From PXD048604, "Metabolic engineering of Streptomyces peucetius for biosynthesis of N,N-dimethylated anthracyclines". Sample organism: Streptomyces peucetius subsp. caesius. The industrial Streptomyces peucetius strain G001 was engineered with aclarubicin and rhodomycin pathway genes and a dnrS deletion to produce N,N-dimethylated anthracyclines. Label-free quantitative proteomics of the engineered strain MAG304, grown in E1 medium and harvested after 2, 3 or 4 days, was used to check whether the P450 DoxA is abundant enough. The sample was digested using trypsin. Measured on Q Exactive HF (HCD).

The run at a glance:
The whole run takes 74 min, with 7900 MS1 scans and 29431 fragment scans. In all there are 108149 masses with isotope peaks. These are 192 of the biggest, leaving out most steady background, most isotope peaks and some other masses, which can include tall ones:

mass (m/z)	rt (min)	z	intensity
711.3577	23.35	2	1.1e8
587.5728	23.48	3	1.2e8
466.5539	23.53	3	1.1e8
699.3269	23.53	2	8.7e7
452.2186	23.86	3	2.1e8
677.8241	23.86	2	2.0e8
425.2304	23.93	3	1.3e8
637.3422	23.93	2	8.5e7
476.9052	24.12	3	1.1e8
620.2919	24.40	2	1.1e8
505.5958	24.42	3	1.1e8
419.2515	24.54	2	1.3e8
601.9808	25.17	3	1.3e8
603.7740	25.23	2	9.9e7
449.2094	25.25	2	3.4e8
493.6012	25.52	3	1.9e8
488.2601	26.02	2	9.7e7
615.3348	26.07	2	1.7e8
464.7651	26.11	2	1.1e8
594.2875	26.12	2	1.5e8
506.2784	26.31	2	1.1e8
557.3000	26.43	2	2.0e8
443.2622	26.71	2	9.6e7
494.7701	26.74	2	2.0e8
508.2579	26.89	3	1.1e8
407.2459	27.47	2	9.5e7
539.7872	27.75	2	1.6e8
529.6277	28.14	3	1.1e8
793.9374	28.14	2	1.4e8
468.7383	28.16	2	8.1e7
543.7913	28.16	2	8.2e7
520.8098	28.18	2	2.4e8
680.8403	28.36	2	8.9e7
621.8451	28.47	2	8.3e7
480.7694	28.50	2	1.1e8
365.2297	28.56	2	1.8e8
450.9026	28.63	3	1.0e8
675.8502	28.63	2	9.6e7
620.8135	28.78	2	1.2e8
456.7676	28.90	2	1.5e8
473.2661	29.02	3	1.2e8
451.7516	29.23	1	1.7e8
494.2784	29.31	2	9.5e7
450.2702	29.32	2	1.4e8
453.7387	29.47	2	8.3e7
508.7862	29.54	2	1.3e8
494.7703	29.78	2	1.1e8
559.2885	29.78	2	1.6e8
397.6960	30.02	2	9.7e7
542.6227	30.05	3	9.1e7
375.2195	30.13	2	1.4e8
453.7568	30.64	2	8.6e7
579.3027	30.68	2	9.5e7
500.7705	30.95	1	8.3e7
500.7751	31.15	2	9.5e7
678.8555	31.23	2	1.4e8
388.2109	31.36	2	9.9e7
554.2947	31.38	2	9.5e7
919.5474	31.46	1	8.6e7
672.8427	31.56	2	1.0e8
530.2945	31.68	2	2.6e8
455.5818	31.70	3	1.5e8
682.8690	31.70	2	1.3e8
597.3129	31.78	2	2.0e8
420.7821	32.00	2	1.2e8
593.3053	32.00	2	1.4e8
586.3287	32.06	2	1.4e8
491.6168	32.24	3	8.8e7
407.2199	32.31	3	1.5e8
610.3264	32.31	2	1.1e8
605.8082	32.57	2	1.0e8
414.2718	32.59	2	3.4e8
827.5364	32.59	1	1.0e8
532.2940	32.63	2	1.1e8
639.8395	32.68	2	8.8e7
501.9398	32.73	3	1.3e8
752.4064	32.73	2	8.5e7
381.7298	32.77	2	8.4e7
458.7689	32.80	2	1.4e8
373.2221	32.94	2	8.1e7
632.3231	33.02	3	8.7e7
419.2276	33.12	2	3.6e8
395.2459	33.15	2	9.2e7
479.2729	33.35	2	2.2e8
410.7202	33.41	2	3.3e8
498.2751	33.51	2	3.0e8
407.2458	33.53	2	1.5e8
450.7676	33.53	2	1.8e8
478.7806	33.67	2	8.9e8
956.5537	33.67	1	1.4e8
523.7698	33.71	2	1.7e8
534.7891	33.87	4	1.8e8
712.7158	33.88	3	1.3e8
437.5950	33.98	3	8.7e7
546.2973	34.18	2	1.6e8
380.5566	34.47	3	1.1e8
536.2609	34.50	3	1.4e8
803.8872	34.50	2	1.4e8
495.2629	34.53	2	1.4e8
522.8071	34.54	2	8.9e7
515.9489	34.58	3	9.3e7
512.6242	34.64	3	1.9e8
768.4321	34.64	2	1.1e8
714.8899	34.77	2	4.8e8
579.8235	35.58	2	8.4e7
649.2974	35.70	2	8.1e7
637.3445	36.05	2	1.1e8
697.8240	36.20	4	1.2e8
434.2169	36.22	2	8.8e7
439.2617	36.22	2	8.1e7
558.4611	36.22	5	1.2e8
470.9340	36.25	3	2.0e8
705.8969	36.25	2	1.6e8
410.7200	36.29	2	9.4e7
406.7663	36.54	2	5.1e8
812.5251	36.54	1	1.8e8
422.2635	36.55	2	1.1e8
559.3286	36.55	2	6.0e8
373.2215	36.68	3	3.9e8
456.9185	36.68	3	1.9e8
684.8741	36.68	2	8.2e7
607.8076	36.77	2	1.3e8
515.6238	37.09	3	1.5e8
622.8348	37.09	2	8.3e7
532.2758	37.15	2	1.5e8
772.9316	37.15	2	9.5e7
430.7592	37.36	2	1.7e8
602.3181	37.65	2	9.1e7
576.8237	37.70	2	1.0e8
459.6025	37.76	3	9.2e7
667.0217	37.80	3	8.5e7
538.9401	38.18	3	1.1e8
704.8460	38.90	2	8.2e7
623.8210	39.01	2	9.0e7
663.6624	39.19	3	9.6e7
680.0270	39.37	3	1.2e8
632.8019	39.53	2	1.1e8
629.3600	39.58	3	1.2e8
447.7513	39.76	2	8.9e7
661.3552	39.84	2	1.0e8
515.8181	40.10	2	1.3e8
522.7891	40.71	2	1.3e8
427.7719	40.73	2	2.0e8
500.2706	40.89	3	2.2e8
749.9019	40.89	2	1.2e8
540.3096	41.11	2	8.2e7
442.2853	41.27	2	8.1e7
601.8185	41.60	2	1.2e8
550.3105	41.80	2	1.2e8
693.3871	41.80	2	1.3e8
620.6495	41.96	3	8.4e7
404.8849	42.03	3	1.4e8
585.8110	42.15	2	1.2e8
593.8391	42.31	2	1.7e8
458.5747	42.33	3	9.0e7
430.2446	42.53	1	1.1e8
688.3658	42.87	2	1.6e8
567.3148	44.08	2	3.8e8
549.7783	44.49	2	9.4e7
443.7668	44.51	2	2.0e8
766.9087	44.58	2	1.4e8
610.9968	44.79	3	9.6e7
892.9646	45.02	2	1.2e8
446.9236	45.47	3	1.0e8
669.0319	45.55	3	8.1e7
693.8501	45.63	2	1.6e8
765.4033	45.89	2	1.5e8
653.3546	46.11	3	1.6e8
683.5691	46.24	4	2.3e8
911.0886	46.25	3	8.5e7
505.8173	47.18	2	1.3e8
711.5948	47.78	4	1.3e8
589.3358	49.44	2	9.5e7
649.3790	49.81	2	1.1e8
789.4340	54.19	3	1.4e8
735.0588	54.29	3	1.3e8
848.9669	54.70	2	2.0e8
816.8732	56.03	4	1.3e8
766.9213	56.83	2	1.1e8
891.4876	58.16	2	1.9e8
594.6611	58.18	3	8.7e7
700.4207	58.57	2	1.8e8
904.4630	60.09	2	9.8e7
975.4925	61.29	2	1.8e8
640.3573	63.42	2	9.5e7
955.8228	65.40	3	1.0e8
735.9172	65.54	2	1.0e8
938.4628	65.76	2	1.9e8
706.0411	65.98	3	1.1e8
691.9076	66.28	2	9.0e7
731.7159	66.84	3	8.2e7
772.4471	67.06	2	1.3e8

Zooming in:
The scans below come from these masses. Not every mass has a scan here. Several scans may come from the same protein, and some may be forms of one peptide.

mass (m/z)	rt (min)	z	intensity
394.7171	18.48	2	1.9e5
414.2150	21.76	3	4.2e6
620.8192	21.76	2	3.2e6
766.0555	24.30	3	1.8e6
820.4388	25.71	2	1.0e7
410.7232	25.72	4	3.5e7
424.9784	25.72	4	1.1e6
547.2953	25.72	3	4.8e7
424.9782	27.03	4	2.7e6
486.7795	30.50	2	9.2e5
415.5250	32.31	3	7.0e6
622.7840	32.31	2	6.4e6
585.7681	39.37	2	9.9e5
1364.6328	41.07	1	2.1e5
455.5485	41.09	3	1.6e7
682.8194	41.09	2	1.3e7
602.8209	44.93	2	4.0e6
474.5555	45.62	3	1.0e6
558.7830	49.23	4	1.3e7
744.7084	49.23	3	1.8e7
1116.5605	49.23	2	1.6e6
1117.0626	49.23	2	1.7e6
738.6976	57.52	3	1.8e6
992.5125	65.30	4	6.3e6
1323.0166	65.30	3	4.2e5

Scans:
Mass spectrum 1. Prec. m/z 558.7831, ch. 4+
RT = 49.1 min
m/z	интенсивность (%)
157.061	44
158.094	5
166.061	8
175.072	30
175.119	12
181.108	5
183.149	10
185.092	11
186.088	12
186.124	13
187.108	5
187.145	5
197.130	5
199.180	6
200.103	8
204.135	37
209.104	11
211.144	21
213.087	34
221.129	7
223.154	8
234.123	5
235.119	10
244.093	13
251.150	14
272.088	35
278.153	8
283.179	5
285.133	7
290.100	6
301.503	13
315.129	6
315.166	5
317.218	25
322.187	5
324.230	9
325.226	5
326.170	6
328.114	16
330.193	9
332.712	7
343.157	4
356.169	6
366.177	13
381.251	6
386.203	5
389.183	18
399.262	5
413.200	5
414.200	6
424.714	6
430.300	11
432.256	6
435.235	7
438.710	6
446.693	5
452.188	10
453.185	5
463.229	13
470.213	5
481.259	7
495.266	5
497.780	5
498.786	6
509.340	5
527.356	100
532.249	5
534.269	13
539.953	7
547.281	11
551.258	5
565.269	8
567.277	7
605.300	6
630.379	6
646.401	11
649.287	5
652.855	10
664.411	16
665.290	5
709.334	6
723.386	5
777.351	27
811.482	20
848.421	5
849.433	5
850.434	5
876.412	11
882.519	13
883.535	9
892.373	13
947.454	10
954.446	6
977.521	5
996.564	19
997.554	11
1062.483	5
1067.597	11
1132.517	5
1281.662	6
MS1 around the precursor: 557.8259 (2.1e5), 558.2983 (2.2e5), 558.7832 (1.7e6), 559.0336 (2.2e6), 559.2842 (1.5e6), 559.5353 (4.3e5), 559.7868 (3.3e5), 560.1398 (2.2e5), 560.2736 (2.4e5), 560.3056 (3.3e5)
Potential peptides: {"SSDPDIHAAGDVANAFHPLLGK": "near certain, 99%"}
Explained peaks: b2-H2O 157.061, b2 175.072, y2-H2O 186.124, y2-NH3 187.108, internal-AAG 200.103, y2 204.135, internal-AGD 244.093, b3-H2O 272.088, b3 290.100, internal-AAGD 315.129, y3 317.218, internal-IHA 322.187, internal-PLL 324.230, internal-PDI 326.170, internal-DPD 328.114, y6^2+ 332.712, internal-AFH 356.169, internal-DIH 366.177, internal-PLLG 381.251, y4 430.300, internal-PDIH 463.229, internal-NAFH 470.213, y9^2+ 498.786, y5 527.356, internal-PDIHA 534.269, y16^3+ 539.953, internal-PDIHAA 605.300, y6 664.411, y7 811.482, y8 882.519, y9 996.564, y10 1067.597

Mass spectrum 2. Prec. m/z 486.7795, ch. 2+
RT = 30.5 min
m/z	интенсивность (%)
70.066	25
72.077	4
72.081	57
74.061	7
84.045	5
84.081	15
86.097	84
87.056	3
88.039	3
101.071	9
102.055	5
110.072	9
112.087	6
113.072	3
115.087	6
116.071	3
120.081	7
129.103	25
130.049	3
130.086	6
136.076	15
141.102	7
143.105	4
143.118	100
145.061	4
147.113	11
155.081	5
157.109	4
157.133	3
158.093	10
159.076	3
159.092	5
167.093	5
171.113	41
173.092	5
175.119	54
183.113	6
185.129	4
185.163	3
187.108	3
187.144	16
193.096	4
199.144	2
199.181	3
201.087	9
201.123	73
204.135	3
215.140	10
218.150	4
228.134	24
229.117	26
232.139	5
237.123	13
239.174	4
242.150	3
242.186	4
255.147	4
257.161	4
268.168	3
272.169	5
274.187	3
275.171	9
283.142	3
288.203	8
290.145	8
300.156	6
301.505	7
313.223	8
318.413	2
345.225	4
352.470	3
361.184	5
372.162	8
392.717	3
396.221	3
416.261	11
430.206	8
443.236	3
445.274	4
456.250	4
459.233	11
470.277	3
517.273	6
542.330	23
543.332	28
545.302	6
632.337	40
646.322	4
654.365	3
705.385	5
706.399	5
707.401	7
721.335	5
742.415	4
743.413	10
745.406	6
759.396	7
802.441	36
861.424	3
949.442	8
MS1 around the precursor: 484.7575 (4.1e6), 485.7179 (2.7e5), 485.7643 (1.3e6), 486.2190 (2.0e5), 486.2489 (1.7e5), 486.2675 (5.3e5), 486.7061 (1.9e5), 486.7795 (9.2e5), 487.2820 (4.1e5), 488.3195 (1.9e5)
Potential peptides: {"AVGLSEAAVR": "near certain, 99%"}
Protein: Lrp/AsnC family transcriptional regulator (OGH68_26700, A0ABY6II40)
Explained peaks: immonium V 72.081, immonium E-H2O 84.045, immonium L/I 86.097, immonium E 102.055, immonium R-NH3 112.087, a2 143.118, y1-H2O 157.109, y1-NH3 158.093, b2 171.113, internal-EA-CO 173.092, y1 175.119, internal-LS-H2O 183.113, internal-EA 201.087, internal-LS 201.123, b3 228.134, internal-AAV 242.150, y2-NH3 257.161, y2 274.187, y3 345.225, y8-H2O^2+ 392.717, y4 416.261, y5 545.302, y6 632.337, y8 802.441

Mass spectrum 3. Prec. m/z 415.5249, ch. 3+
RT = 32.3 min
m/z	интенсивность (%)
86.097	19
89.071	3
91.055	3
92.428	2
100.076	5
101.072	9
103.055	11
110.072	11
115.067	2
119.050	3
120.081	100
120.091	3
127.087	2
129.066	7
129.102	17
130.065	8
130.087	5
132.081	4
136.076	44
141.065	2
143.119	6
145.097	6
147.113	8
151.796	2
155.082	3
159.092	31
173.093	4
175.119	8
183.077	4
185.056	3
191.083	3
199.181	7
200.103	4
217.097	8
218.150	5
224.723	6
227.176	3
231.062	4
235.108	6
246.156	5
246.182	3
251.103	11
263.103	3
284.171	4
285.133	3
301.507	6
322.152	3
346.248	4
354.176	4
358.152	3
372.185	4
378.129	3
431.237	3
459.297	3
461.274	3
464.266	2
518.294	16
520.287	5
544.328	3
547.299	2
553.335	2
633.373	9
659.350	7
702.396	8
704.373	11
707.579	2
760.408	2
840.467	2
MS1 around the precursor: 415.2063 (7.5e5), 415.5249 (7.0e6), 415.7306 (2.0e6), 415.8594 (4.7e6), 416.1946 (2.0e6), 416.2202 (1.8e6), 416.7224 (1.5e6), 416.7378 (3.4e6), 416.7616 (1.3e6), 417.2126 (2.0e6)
Potential peptides: {"FDDYWGDKAK": "near certain, 99%"}
Explained peaks: immonium F 120.081, y1-H2O 129.102, y1-NH3 130.087, immonium Y 136.076, y1 147.113, immonium W 159.092, y2 218.150, internal-DD 231.062, a2 235.108, b2 263.103, y3 346.248, internal-GDKA 372.185, b3 378.129, y4 461.274, y5 518.294, y6 704.373

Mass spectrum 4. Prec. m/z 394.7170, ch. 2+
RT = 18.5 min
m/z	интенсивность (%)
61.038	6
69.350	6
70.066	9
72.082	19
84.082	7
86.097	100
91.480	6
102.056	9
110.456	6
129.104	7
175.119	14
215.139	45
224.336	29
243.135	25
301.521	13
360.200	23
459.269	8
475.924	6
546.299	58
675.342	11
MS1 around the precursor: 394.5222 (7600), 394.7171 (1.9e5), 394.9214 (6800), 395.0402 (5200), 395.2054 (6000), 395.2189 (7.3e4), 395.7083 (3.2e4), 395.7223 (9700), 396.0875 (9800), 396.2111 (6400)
Potential peptides: {"IESVGAGR": "very likely, 95%"}
Explained peaks: immonium V 72.082, immonium L/I 86.097, immonium E 102.056, y1 175.119, a2 215.139, b2 243.135, y4 360.200, y5 459.269, y6 546.299, y7 675.342

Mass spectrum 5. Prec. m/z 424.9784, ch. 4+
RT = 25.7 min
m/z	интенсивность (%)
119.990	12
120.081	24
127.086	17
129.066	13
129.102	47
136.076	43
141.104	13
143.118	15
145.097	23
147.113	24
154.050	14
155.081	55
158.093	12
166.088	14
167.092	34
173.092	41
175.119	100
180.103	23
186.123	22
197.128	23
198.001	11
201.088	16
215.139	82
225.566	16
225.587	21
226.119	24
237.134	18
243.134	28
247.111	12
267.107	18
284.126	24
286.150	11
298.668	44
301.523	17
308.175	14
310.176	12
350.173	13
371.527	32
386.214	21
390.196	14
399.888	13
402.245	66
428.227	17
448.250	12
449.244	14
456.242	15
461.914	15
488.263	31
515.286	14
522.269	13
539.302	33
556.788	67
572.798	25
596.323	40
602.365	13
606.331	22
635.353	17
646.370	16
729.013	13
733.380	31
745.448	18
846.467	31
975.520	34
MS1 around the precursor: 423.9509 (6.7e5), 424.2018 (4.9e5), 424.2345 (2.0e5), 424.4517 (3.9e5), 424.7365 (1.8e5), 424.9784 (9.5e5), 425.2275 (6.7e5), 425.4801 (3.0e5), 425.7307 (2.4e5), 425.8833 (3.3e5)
Potential peptides: {"LEATAVHELHH[Carbamidomethyl]NLR": "likely, 70%", "LEATAVHELH[Carbamidomethyl]HNLR": "long shot, 5%", "another sequence or form": "long shot, 25%"}
Too few site-determining ions to place the modification firmly.
Explained peaks for the first candidate: internal-AT-CO 145.097, internal-AT-H2O 155.081, y1-NH3 158.093, internal-AT 173.092, y1 175.119, internal-EA 201.088, a2 215.139, internal-VH 237.134, b2 243.134, internal-HE 267.107, y4^2+ 298.668, y8^3+ 371.527, y3 402.245, y10^3+ 428.227, y11^3+ 461.914, y7^2+ 488.263, y8^2+ 556.788, y4 596.323, y9^2+ 606.331, y5 733.380, y6 846.467, y7 975.520

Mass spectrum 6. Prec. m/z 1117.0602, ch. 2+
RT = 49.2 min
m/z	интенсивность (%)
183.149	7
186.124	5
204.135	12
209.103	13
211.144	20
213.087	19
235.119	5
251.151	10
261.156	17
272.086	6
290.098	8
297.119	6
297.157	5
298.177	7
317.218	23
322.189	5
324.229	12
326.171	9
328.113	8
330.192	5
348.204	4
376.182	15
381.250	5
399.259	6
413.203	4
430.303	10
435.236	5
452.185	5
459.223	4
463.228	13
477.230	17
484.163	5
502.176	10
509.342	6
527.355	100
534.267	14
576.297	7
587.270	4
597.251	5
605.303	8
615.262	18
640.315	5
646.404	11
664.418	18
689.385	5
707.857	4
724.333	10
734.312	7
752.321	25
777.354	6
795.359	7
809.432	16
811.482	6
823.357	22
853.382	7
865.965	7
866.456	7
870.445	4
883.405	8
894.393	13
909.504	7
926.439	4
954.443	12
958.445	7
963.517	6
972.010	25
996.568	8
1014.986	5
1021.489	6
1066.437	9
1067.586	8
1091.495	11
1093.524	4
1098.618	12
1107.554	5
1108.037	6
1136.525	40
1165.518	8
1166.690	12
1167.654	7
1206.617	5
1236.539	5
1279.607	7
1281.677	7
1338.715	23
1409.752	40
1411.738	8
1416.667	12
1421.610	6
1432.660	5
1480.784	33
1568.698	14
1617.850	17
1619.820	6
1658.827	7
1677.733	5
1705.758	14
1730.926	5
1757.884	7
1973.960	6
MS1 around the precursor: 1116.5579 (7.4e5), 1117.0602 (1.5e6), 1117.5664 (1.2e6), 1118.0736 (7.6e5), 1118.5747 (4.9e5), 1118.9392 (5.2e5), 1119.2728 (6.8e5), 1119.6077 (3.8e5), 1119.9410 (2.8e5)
Potential peptides: {"SSDPDIHAAGDVANAFHPLLGK selected as M+1": "near certain, 99%"}
Explained peaks: internal-PL-CO 183.149, y2-H2O 186.124, y2 204.135, internal-HA 209.103, internal-PL 211.144, internal-DP 213.087, internal-HP 235.119, internal-IH 251.151, b3-H2O 272.086, b3 290.098, y3 317.218, internal-IHA 322.189, internal-PLL 324.229, internal-PDI 326.171, internal-DPD 328.113, internal-HPL 348.204, internal-PLLG 381.250, y4 430.303, internal-PDIH 463.228, b5-H2O 484.163, b5 502.176, y5 527.355, internal-PDIHA 534.267, a6 587.270, b6-H2O 597.251, internal-PDIHAA 605.303, b6 615.262, y6 664.418, b7-H2O 734.312, b7 752.321, a8 795.359, y16^2+ 809.432, y7 811.482, b8 823.357, b17^2+ 853.382, y17^2+ 865.965, b9 894.393, b19^2+ 958.445, y19^2+ 972.010, y9 996.568, b20^2+ 1014.986, b11 1066.437, y10 1067.586, parent-H2O^2+ 1107.554, parent-NH3^2+ 1108.037, b12 1165.518, b13 1236.539, y12 1281.677, y13 1338.715, y14 1409.752, b15 1421.610, y15 1480.784, b16 1568.698, y16 1617.850, b17 1705.758, y17 1730.926

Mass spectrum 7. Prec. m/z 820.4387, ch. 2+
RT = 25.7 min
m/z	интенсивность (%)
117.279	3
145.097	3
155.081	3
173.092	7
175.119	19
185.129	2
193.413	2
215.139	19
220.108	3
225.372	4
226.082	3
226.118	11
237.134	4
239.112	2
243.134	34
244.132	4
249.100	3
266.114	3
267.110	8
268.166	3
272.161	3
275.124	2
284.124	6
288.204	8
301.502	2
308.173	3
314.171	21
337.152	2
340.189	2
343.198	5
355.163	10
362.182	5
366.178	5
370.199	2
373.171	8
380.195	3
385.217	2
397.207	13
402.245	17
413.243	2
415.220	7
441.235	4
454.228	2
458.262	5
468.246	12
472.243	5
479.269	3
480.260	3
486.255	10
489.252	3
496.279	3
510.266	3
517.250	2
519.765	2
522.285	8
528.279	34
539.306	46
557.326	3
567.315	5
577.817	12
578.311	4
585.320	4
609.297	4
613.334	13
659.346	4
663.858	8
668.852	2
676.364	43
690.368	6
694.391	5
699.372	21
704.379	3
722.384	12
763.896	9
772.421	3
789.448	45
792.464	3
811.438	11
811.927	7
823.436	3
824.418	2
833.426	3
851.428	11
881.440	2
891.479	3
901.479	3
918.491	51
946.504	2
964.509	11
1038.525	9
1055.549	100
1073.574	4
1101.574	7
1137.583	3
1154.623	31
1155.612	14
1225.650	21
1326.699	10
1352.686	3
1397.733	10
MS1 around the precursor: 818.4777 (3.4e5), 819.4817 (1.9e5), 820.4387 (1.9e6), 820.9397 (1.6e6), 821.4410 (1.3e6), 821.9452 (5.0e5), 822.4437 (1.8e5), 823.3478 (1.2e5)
Potential peptides: {"LEATAVHELHHNLR": "near certain, 99%"}
Explained peaks: internal-AT-CO 145.097, internal-AT-H2O 155.081, internal-AT 173.092, y1 175.119, a2 215.139, internal-VH 237.134, internal-HE-CO 239.112, b2 243.134, internal-HE-H2O 249.100, internal-HE 267.110, internal-TAV 272.161, internal-HH 275.124, y2 288.204, internal-AVH 308.173, b3 314.171, internal-ATAV 343.198, internal-HEL-H2O 362.182, internal-VHE 366.178, internal-EATA 373.171, internal-HEL 380.195, y3-NH3 385.217, b4-H2O 397.207, y3 402.245, b4 415.220, a5 458.262, b5-H2O 468.246, b5 486.255, internal-HELH 517.250, y8-NH3^2+ 519.765, y4-NH3 522.285, y8^2+ 528.279, y4 539.306, a6 557.326, b6-H2O 567.315, y9^2+ 577.817, b6 585.320, y10^2+ 613.334, y5-NH3 659.346, y11^2+ 663.858, y5 676.364, y12-H2O^2+ 690.368, a7 694.391, y12^2+ 699.372, b7-H2O 704.379, b7 722.384, y13^2+ 763.896, y6-NH3 772.421, y6 789.448, parent-H2O^2+ 811.438, parent-NH3^2+ 811.927, a8 823.436, b8-H2O 833.426, b8 851.428, y7 918.491, b9-H2O 946.504, b9 964.509, y8-NH3 1038.525, y8 1055.549, a10 1073.574, b10 1101.574, y9-NH3 1137.583, y9 1154.623, y10 1225.650, y11 1326.699, b12 1352.686, y12 1397.733

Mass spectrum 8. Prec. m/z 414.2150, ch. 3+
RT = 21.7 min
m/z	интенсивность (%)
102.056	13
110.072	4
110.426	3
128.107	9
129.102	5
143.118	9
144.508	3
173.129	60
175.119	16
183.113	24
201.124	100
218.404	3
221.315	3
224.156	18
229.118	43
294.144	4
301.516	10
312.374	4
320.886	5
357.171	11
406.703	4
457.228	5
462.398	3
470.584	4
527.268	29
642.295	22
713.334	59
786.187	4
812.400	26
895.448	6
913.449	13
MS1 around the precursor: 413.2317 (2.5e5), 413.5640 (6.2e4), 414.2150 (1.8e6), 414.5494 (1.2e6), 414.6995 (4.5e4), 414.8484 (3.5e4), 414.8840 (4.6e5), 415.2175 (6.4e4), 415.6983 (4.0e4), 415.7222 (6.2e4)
Potential peptides: {"VEVTVADSQHR": "near certain, 99%"}
Explained peaks: immonium E 102.056, immonium H 110.072, y1 175.119, a2 201.124, b2 229.118, y6^2+ 357.171, y7^2+ 406.703, y8^2+ 457.228, y4 527.268, y5 642.295, y6 713.334, y7 812.400, y8 913.449

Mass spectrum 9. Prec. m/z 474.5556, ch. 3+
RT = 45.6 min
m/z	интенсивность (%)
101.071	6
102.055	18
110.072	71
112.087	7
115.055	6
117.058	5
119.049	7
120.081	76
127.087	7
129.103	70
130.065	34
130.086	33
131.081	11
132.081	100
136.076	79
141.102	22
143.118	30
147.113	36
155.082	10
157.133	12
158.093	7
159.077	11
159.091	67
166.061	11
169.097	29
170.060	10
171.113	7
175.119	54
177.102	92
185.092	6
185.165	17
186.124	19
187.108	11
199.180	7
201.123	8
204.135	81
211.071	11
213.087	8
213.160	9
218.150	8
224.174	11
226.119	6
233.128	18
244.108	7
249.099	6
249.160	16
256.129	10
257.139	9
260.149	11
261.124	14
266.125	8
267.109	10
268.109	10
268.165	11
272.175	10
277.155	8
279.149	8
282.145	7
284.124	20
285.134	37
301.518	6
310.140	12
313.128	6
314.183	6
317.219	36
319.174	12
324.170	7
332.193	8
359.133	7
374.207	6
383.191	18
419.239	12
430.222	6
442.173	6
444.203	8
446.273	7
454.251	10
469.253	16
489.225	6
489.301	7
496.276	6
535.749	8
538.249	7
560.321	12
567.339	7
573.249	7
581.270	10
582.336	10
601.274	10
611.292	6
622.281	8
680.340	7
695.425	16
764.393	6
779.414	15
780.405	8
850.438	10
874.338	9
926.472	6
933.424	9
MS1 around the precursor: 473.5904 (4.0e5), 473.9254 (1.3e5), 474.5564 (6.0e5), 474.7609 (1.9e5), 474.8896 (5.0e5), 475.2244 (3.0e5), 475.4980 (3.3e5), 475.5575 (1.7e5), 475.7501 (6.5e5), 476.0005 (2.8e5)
Potential peptides: {"[Carbamidomethyl]-FFHEEDGWIGK": "likely, 65%", "another sequence or form": "long shot, 35%"}
Explained peaks: immonium E 102.055, immonium H 110.072, immonium F 120.081, y1-H2O 129.103, y1-NH3 130.086, y1 147.113, immonium W 159.091, a1 177.102, y2-H2O 186.124, y2-NH3 187.108, y2 204.135, y3 317.219, a2 324.170, internal-DGW 359.133, b3 489.225, y9^2+ 535.749, y5 560.321, y8 933.424

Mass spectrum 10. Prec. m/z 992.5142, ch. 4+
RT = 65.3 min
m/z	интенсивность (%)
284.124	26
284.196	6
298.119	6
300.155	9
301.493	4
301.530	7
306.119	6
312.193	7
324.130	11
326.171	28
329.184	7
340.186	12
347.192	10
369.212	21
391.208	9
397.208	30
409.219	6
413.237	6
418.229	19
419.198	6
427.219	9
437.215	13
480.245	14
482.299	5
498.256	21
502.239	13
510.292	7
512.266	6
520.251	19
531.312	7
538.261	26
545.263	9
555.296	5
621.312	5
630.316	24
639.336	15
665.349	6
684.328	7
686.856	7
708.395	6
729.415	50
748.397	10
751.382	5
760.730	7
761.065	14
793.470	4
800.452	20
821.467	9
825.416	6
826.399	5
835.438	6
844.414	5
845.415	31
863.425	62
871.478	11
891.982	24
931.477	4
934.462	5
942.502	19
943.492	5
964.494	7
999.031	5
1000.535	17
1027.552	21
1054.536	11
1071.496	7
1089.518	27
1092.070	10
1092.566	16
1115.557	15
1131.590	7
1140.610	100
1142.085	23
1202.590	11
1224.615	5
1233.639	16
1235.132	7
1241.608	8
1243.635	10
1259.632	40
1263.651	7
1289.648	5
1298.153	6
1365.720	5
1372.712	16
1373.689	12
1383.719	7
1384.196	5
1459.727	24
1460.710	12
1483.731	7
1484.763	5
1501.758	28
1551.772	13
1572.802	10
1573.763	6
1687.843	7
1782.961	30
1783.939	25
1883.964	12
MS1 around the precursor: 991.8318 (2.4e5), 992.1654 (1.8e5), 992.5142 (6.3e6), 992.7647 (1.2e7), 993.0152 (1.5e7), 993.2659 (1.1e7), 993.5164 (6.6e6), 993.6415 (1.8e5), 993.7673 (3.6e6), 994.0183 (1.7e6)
Potential peptides: {"EHGITPLDPELGIEWPEGITPLLSEKDEAAPTLAEAK": "near certain, 99%"}
Explained peaks: internal-PEG 284.124, internal-LGI 284.196, internal-ELG 300.155, b3-H2O 306.119, internal-ITP 312.193, b3 324.130, internal-PLD 326.171, y3-H2O 329.184, internal-PEL 340.186, y3 347.192, internal-GITP 369.212, internal-PELG 397.208, a4 409.219, internal-ELGI 413.237, y4 418.229, b4-H2O 419.198, internal-TPLD 427.219, b4 437.215, internal-PEGIT 498.256, internal-PELGI 510.292, b5-H2O 520.251, y5 531.312, b5 538.261, b10^2+ 545.263, b12-H2O^2+ 621.312, b12^2+ 630.316, internal-PELGIE 639.336, internal-PLDPEL 665.349, b13^2+ 686.856, y7 729.415, b7 748.397, b14^2+ 751.382, y22^3+ 760.730, y22^3+ isotope 761.065, y8 800.452, b15^2+ 844.414, b8-H2O 845.415, b8 863.425, y9 871.478, y17^2+ 891.982, y18^2+ 942.502, y19^2+ 999.031, y10 1000.535, y20^2+ 1027.552, b10-H2O 1071.496, b10 1089.518, y21^2+ 1092.070, y21^2+ isotope 1092.566, y11 1115.557, y22-H2O^2+ 1131.590, y22^2+ 1140.610, b11 1202.590, y23-H2O^2+ 1224.615, y23^2+ 1233.639, b12-H2O 1241.608, y12 1243.635, b12 1259.632, y24-NH3^2+ 1289.648, b24^2+ 1298.153, b13 1372.712, y14 1459.727, b14-H2O 1483.731, b14 1501.758, y15 1572.802, b15 1687.843, y17 1782.961, y18 1883.964

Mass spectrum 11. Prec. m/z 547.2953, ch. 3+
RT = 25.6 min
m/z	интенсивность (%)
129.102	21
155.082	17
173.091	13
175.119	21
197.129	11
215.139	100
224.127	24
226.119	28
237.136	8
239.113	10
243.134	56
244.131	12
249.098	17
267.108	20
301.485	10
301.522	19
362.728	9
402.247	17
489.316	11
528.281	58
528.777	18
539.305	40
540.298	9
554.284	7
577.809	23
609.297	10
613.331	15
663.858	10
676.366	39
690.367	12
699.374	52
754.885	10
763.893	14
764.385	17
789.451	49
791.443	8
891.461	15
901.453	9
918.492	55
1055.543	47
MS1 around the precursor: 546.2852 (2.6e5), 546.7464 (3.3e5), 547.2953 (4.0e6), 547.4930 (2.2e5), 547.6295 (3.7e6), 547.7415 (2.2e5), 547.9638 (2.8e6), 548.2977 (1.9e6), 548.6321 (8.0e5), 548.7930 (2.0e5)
Same neutral mass as scan 7, in a different charge state and at about the same time. Recurring here: that scan's y7, y8, y8^2+, y9^2+, y10^2+, y11^2+, y12^2+ and y13^2+.
Potential peptides: {"LEATAVHELHHNLR": "near certain, 99%"}
Explained peaks: internal-AT-H2O 155.082, internal-AT 173.091, y1 175.119, a2 215.139, internal-ATA-H2O 226.119, internal-VH 237.136, internal-HE-CO 239.113, b2 243.134, internal-ATA 244.131, internal-HE-H2O 249.098, internal-HE 267.108, y3 402.247, y8^2+ 528.281, y4 539.305, y9^2+ 577.809, y10^2+ 613.331, y11^2+ 663.858, y5 676.366, y12-H2O^2+ 690.367, y12^2+ 699.374, y13-H2O^2+ 754.885, y13^2+ 763.893, y6 789.451, y7-NH3 901.453, y7 918.492, y8 1055.543

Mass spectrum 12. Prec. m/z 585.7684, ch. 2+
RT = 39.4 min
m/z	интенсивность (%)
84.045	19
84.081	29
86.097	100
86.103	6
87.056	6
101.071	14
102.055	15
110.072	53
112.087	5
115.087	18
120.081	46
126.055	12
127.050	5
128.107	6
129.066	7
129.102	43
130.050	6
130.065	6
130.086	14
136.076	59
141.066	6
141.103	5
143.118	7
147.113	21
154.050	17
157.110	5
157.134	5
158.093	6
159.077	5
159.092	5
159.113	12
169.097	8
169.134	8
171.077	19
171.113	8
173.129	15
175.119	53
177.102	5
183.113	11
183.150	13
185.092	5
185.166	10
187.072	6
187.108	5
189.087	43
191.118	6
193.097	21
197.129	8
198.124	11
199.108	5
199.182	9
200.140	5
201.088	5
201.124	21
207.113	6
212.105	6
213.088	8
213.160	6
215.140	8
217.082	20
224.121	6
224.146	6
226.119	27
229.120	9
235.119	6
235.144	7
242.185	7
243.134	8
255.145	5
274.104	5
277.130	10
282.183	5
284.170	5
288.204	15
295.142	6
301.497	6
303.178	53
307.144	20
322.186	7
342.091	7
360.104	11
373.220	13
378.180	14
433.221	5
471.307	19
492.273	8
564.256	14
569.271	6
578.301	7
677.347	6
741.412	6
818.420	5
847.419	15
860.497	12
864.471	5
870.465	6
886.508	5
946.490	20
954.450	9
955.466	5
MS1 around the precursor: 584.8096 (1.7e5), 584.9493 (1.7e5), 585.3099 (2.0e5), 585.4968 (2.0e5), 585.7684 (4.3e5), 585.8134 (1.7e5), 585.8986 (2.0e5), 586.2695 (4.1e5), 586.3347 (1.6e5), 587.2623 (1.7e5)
Potential peptides: {"SEGGYLWAC[Carbamidomethyl]K": "near certain, 99%"}
Explained peaks: immonium E-H2O 84.045, immonium K-NH3 84.081, immonium L/I 86.097, immonium E 102.055, y1-H2O 129.102, y1-NH3 130.086, immonium Y 136.076, y1 147.113, immonium W 159.092, a2 189.087, b2 217.082, b3 274.104, y2 307.144, y3 378.180, y4 564.256, y5 677.347, y8 954.450

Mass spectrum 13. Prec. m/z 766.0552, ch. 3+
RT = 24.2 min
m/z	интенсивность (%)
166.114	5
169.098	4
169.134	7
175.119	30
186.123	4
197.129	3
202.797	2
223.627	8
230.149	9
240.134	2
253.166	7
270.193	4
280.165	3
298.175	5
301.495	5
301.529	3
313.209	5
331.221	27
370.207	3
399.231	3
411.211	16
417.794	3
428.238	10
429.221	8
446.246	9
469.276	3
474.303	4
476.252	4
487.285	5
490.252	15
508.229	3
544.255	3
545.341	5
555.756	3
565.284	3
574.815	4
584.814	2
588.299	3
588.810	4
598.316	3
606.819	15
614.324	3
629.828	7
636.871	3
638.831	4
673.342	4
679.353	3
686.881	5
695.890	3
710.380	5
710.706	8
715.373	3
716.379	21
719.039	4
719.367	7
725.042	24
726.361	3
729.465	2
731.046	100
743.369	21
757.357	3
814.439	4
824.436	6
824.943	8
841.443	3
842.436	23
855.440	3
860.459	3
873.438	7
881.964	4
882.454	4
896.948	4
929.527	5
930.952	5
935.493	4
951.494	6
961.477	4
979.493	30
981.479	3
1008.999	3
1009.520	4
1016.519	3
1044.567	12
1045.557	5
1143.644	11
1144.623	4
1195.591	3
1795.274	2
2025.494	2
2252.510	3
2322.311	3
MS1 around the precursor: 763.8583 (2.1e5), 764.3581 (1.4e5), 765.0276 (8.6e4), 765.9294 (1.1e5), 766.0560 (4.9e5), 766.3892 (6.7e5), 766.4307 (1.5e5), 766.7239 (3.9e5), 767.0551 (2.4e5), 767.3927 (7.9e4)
Potential peptides: no confident match

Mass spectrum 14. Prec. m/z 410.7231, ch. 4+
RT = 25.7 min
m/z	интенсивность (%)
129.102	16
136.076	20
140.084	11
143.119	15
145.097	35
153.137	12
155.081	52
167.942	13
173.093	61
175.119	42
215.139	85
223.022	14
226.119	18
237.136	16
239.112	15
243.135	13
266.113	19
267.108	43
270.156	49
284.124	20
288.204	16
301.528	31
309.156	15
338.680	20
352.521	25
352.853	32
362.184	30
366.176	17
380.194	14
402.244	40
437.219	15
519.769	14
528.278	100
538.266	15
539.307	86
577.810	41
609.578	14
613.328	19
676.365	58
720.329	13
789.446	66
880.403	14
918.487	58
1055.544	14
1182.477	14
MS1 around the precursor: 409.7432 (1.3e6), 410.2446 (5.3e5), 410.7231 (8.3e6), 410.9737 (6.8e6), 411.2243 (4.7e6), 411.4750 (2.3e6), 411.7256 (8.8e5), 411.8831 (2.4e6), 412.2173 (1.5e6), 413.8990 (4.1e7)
Same neutral mass as scan 7, at another charge and at about the same time. Recurring here: scan 7's y4, y5, y6, y7, y8, y8^2+, y9^2+ and y10^2+.
Potential peptides: {"LEATAVHELHHNLR": "near certain, 99%"}
Explained peaks: internal-AT-CO 145.097, internal-AT-H2O 155.081, internal-AT 173.093, y1 175.119, a2 215.139, internal-VH 237.136, internal-HE-CO 239.112, b2 243.135, internal-HE 267.108, y4^2+ 270.156, y2 288.204, y5^2+ 338.680, y8^3+ 352.521, y8^3+ isotope 352.853, internal-HEL-H2O 362.184, internal-VHE 366.176, internal-HEL 380.194, y3 402.244, y8-NH3^2+ 519.769, y8^2+ 528.278, y4 539.307, y9^2+ 577.810, y10^2+ 613.328, y5 676.365, y6 789.446, y7 918.487, y8 1055.544

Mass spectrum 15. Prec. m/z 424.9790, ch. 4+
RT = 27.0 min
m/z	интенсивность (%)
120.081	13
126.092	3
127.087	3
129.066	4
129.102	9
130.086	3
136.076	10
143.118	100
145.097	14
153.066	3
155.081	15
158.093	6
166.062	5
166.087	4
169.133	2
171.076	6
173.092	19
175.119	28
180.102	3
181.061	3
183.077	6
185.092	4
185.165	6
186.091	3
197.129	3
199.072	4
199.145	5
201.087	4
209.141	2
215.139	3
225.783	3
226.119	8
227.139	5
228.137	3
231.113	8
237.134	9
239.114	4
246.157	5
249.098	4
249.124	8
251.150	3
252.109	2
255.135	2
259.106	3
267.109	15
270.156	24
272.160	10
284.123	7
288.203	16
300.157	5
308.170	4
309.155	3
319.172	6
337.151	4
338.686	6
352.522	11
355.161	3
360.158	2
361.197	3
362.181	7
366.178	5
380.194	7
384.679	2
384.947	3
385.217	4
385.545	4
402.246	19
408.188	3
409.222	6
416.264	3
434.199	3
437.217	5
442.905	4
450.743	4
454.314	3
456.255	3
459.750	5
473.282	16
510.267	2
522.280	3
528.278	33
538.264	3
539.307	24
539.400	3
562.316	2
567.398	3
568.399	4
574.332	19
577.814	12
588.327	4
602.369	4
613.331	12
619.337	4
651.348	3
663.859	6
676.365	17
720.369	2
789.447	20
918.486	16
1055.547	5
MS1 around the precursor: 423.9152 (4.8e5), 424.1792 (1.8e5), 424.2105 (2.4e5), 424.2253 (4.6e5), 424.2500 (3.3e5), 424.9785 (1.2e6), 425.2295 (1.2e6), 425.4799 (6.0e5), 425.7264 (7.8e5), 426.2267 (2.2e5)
Compared with scan 11, this peptide measures about 57.02 Da heavier. Recurring here: scan 11's y5, y6, y7, y8, y8^2+, y9^2+, y10^2+ and y11^2+. Moved by the same mass: scan 11's b2 to 300.157.
Potential peptides: {"[Carbamidomethyl]-LEATAVHELHHNLR": "likely, 65%", "LE[Carbamidomethyl]ATAVHELHHNLR": "long shot, 5%", "another sequence or form": "long shot, 30%"}
Too few site-determining ions to place the modification firmly.
Explained peaks for the first candidate: a1 143.118, internal-AT-CO 145.097, internal-AT-H2O 155.081, y1-NH3 158.093, internal-AT 173.092, y1 175.119, internal-EA-H2O 183.077, internal-EA 201.087, internal-VH-CO 209.141, internal-VH 237.134, internal-HE-CO 239.114, internal-HE-H2O 249.098, internal-LH 251.150, internal-HN 252.109, internal-HE 267.109, y4^2+ 270.156, a2 272.160, y2 288.203, b2 300.157, internal-AVH 308.170, y5^2+ 338.686, y8^3+ 352.522, internal-HEL-H2O 362.181, internal-VHE 366.178, internal-HEL 380.194, y3-NH3 385.217, y9^3+ 385.545, y3 402.246, y10^3+ 409.222, internal-AVHE 437.217, y11^3+ 442.905, y7-H2O^2+ 450.743, y7^2+ 459.750, y4-NH3 522.280, y8^2+ 528.278, y4 539.307, y9^2+ 577.814, y10^2+ 613.331, y11^2+ 663.859, y5 676.365, y6 789.447, y7 918.486, y8 1055.547

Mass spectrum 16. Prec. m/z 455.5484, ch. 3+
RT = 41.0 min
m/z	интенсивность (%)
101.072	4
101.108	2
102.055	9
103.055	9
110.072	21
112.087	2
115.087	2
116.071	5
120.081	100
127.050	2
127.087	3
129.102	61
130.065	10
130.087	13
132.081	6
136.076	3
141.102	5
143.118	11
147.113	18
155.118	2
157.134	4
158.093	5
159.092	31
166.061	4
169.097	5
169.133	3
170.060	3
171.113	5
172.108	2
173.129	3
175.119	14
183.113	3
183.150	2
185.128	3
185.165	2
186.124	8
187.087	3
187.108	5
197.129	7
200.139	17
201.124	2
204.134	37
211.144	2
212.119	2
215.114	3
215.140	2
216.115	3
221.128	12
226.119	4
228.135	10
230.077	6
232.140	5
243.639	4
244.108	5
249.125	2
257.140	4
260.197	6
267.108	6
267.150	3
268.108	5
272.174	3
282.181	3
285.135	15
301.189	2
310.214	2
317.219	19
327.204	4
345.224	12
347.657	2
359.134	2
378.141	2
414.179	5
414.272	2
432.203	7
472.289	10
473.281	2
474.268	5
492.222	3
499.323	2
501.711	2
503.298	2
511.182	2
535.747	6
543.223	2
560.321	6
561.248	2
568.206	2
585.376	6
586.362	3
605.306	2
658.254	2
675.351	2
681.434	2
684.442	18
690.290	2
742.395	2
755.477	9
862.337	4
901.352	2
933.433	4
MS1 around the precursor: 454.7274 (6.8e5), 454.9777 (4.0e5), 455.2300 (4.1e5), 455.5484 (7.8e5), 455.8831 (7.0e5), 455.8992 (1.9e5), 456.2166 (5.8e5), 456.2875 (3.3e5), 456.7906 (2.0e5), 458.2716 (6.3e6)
Potential peptides: {"FFHEEDGWIGK": "near certain, 99%"}
Explained peaks: immonium K 101.108, immonium E 102.055, immonium H 110.072, immonium F 120.081, y1-H2O 129.102, y1-NH3 130.087, y1 147.113, immonium W 159.092, y2-H2O 186.124, y2-NH3 187.108, y2 204.134, y4-NH3^2+ 243.639, a2 267.150, y3 317.219, internal-DGW 359.134, internal-FHE 414.179, b3 432.203, y4 503.298, internal-HEED 511.182, y9^2+ 535.747, internal-FHEE 543.223, y5 560.321, b4 561.248, y6 675.351, b5 690.290, b7 862.337, y8 933.433

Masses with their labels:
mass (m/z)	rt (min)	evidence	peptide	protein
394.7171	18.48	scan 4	IESVGAGR	-
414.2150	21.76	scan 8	VEVTVADSQHR	-
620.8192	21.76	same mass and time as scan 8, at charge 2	VEVTVADSQHR	-
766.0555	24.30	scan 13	unassigned	-
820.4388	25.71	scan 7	LEATAVHELHHNLR	-
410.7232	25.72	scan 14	LEATAVHELHHNLR	-
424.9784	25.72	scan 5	LEATAVHELHH[Carbamidomethyl]NLR (uncertain)	-
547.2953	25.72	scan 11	LEATAVHELHHNLR	-
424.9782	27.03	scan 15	[Carbamidomethyl]-LEATAVHELHHNLR (uncertain)	-
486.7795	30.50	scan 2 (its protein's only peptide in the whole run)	AVGLSEAAVR	Lrp/AsnC family transcriptional regulator (A0ABY6II40) (rests on one peptide)
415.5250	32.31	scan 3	FDDYWGDKAK	-
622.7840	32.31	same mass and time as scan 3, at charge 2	FDDYWGDKAK	-
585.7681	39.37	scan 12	SEGGYLWAC[Carbamidomethyl]K	-
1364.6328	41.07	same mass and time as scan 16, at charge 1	FFHEEDGWIGK	-
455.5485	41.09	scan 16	FFHEEDGWIGK	-
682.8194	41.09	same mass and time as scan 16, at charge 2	FFHEEDGWIGK	-
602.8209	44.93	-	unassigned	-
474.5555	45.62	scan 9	[Carbamidomethyl]-FFHEEDGWIGK (uncertain)	-
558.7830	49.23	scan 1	SSDPDIHAAGDVANAFHPLLGK	-
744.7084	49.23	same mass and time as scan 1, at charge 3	SSDPDIHAAGDVANAFHPLLGK	-
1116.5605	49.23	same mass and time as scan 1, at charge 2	SSDPDIHAAGDVANAFHPLLGK	-
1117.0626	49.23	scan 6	SSDPDIHAAGDVANAFHPLLGK selected as M+1	-
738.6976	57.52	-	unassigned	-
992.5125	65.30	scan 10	EHGITPLDPELGIEWPEGITPLLSEKDEAAPTLAEAK	-
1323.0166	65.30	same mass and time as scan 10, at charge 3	EHGITPLDPELGIEWPEGITPLLSEKDEAAPTLAEAK	-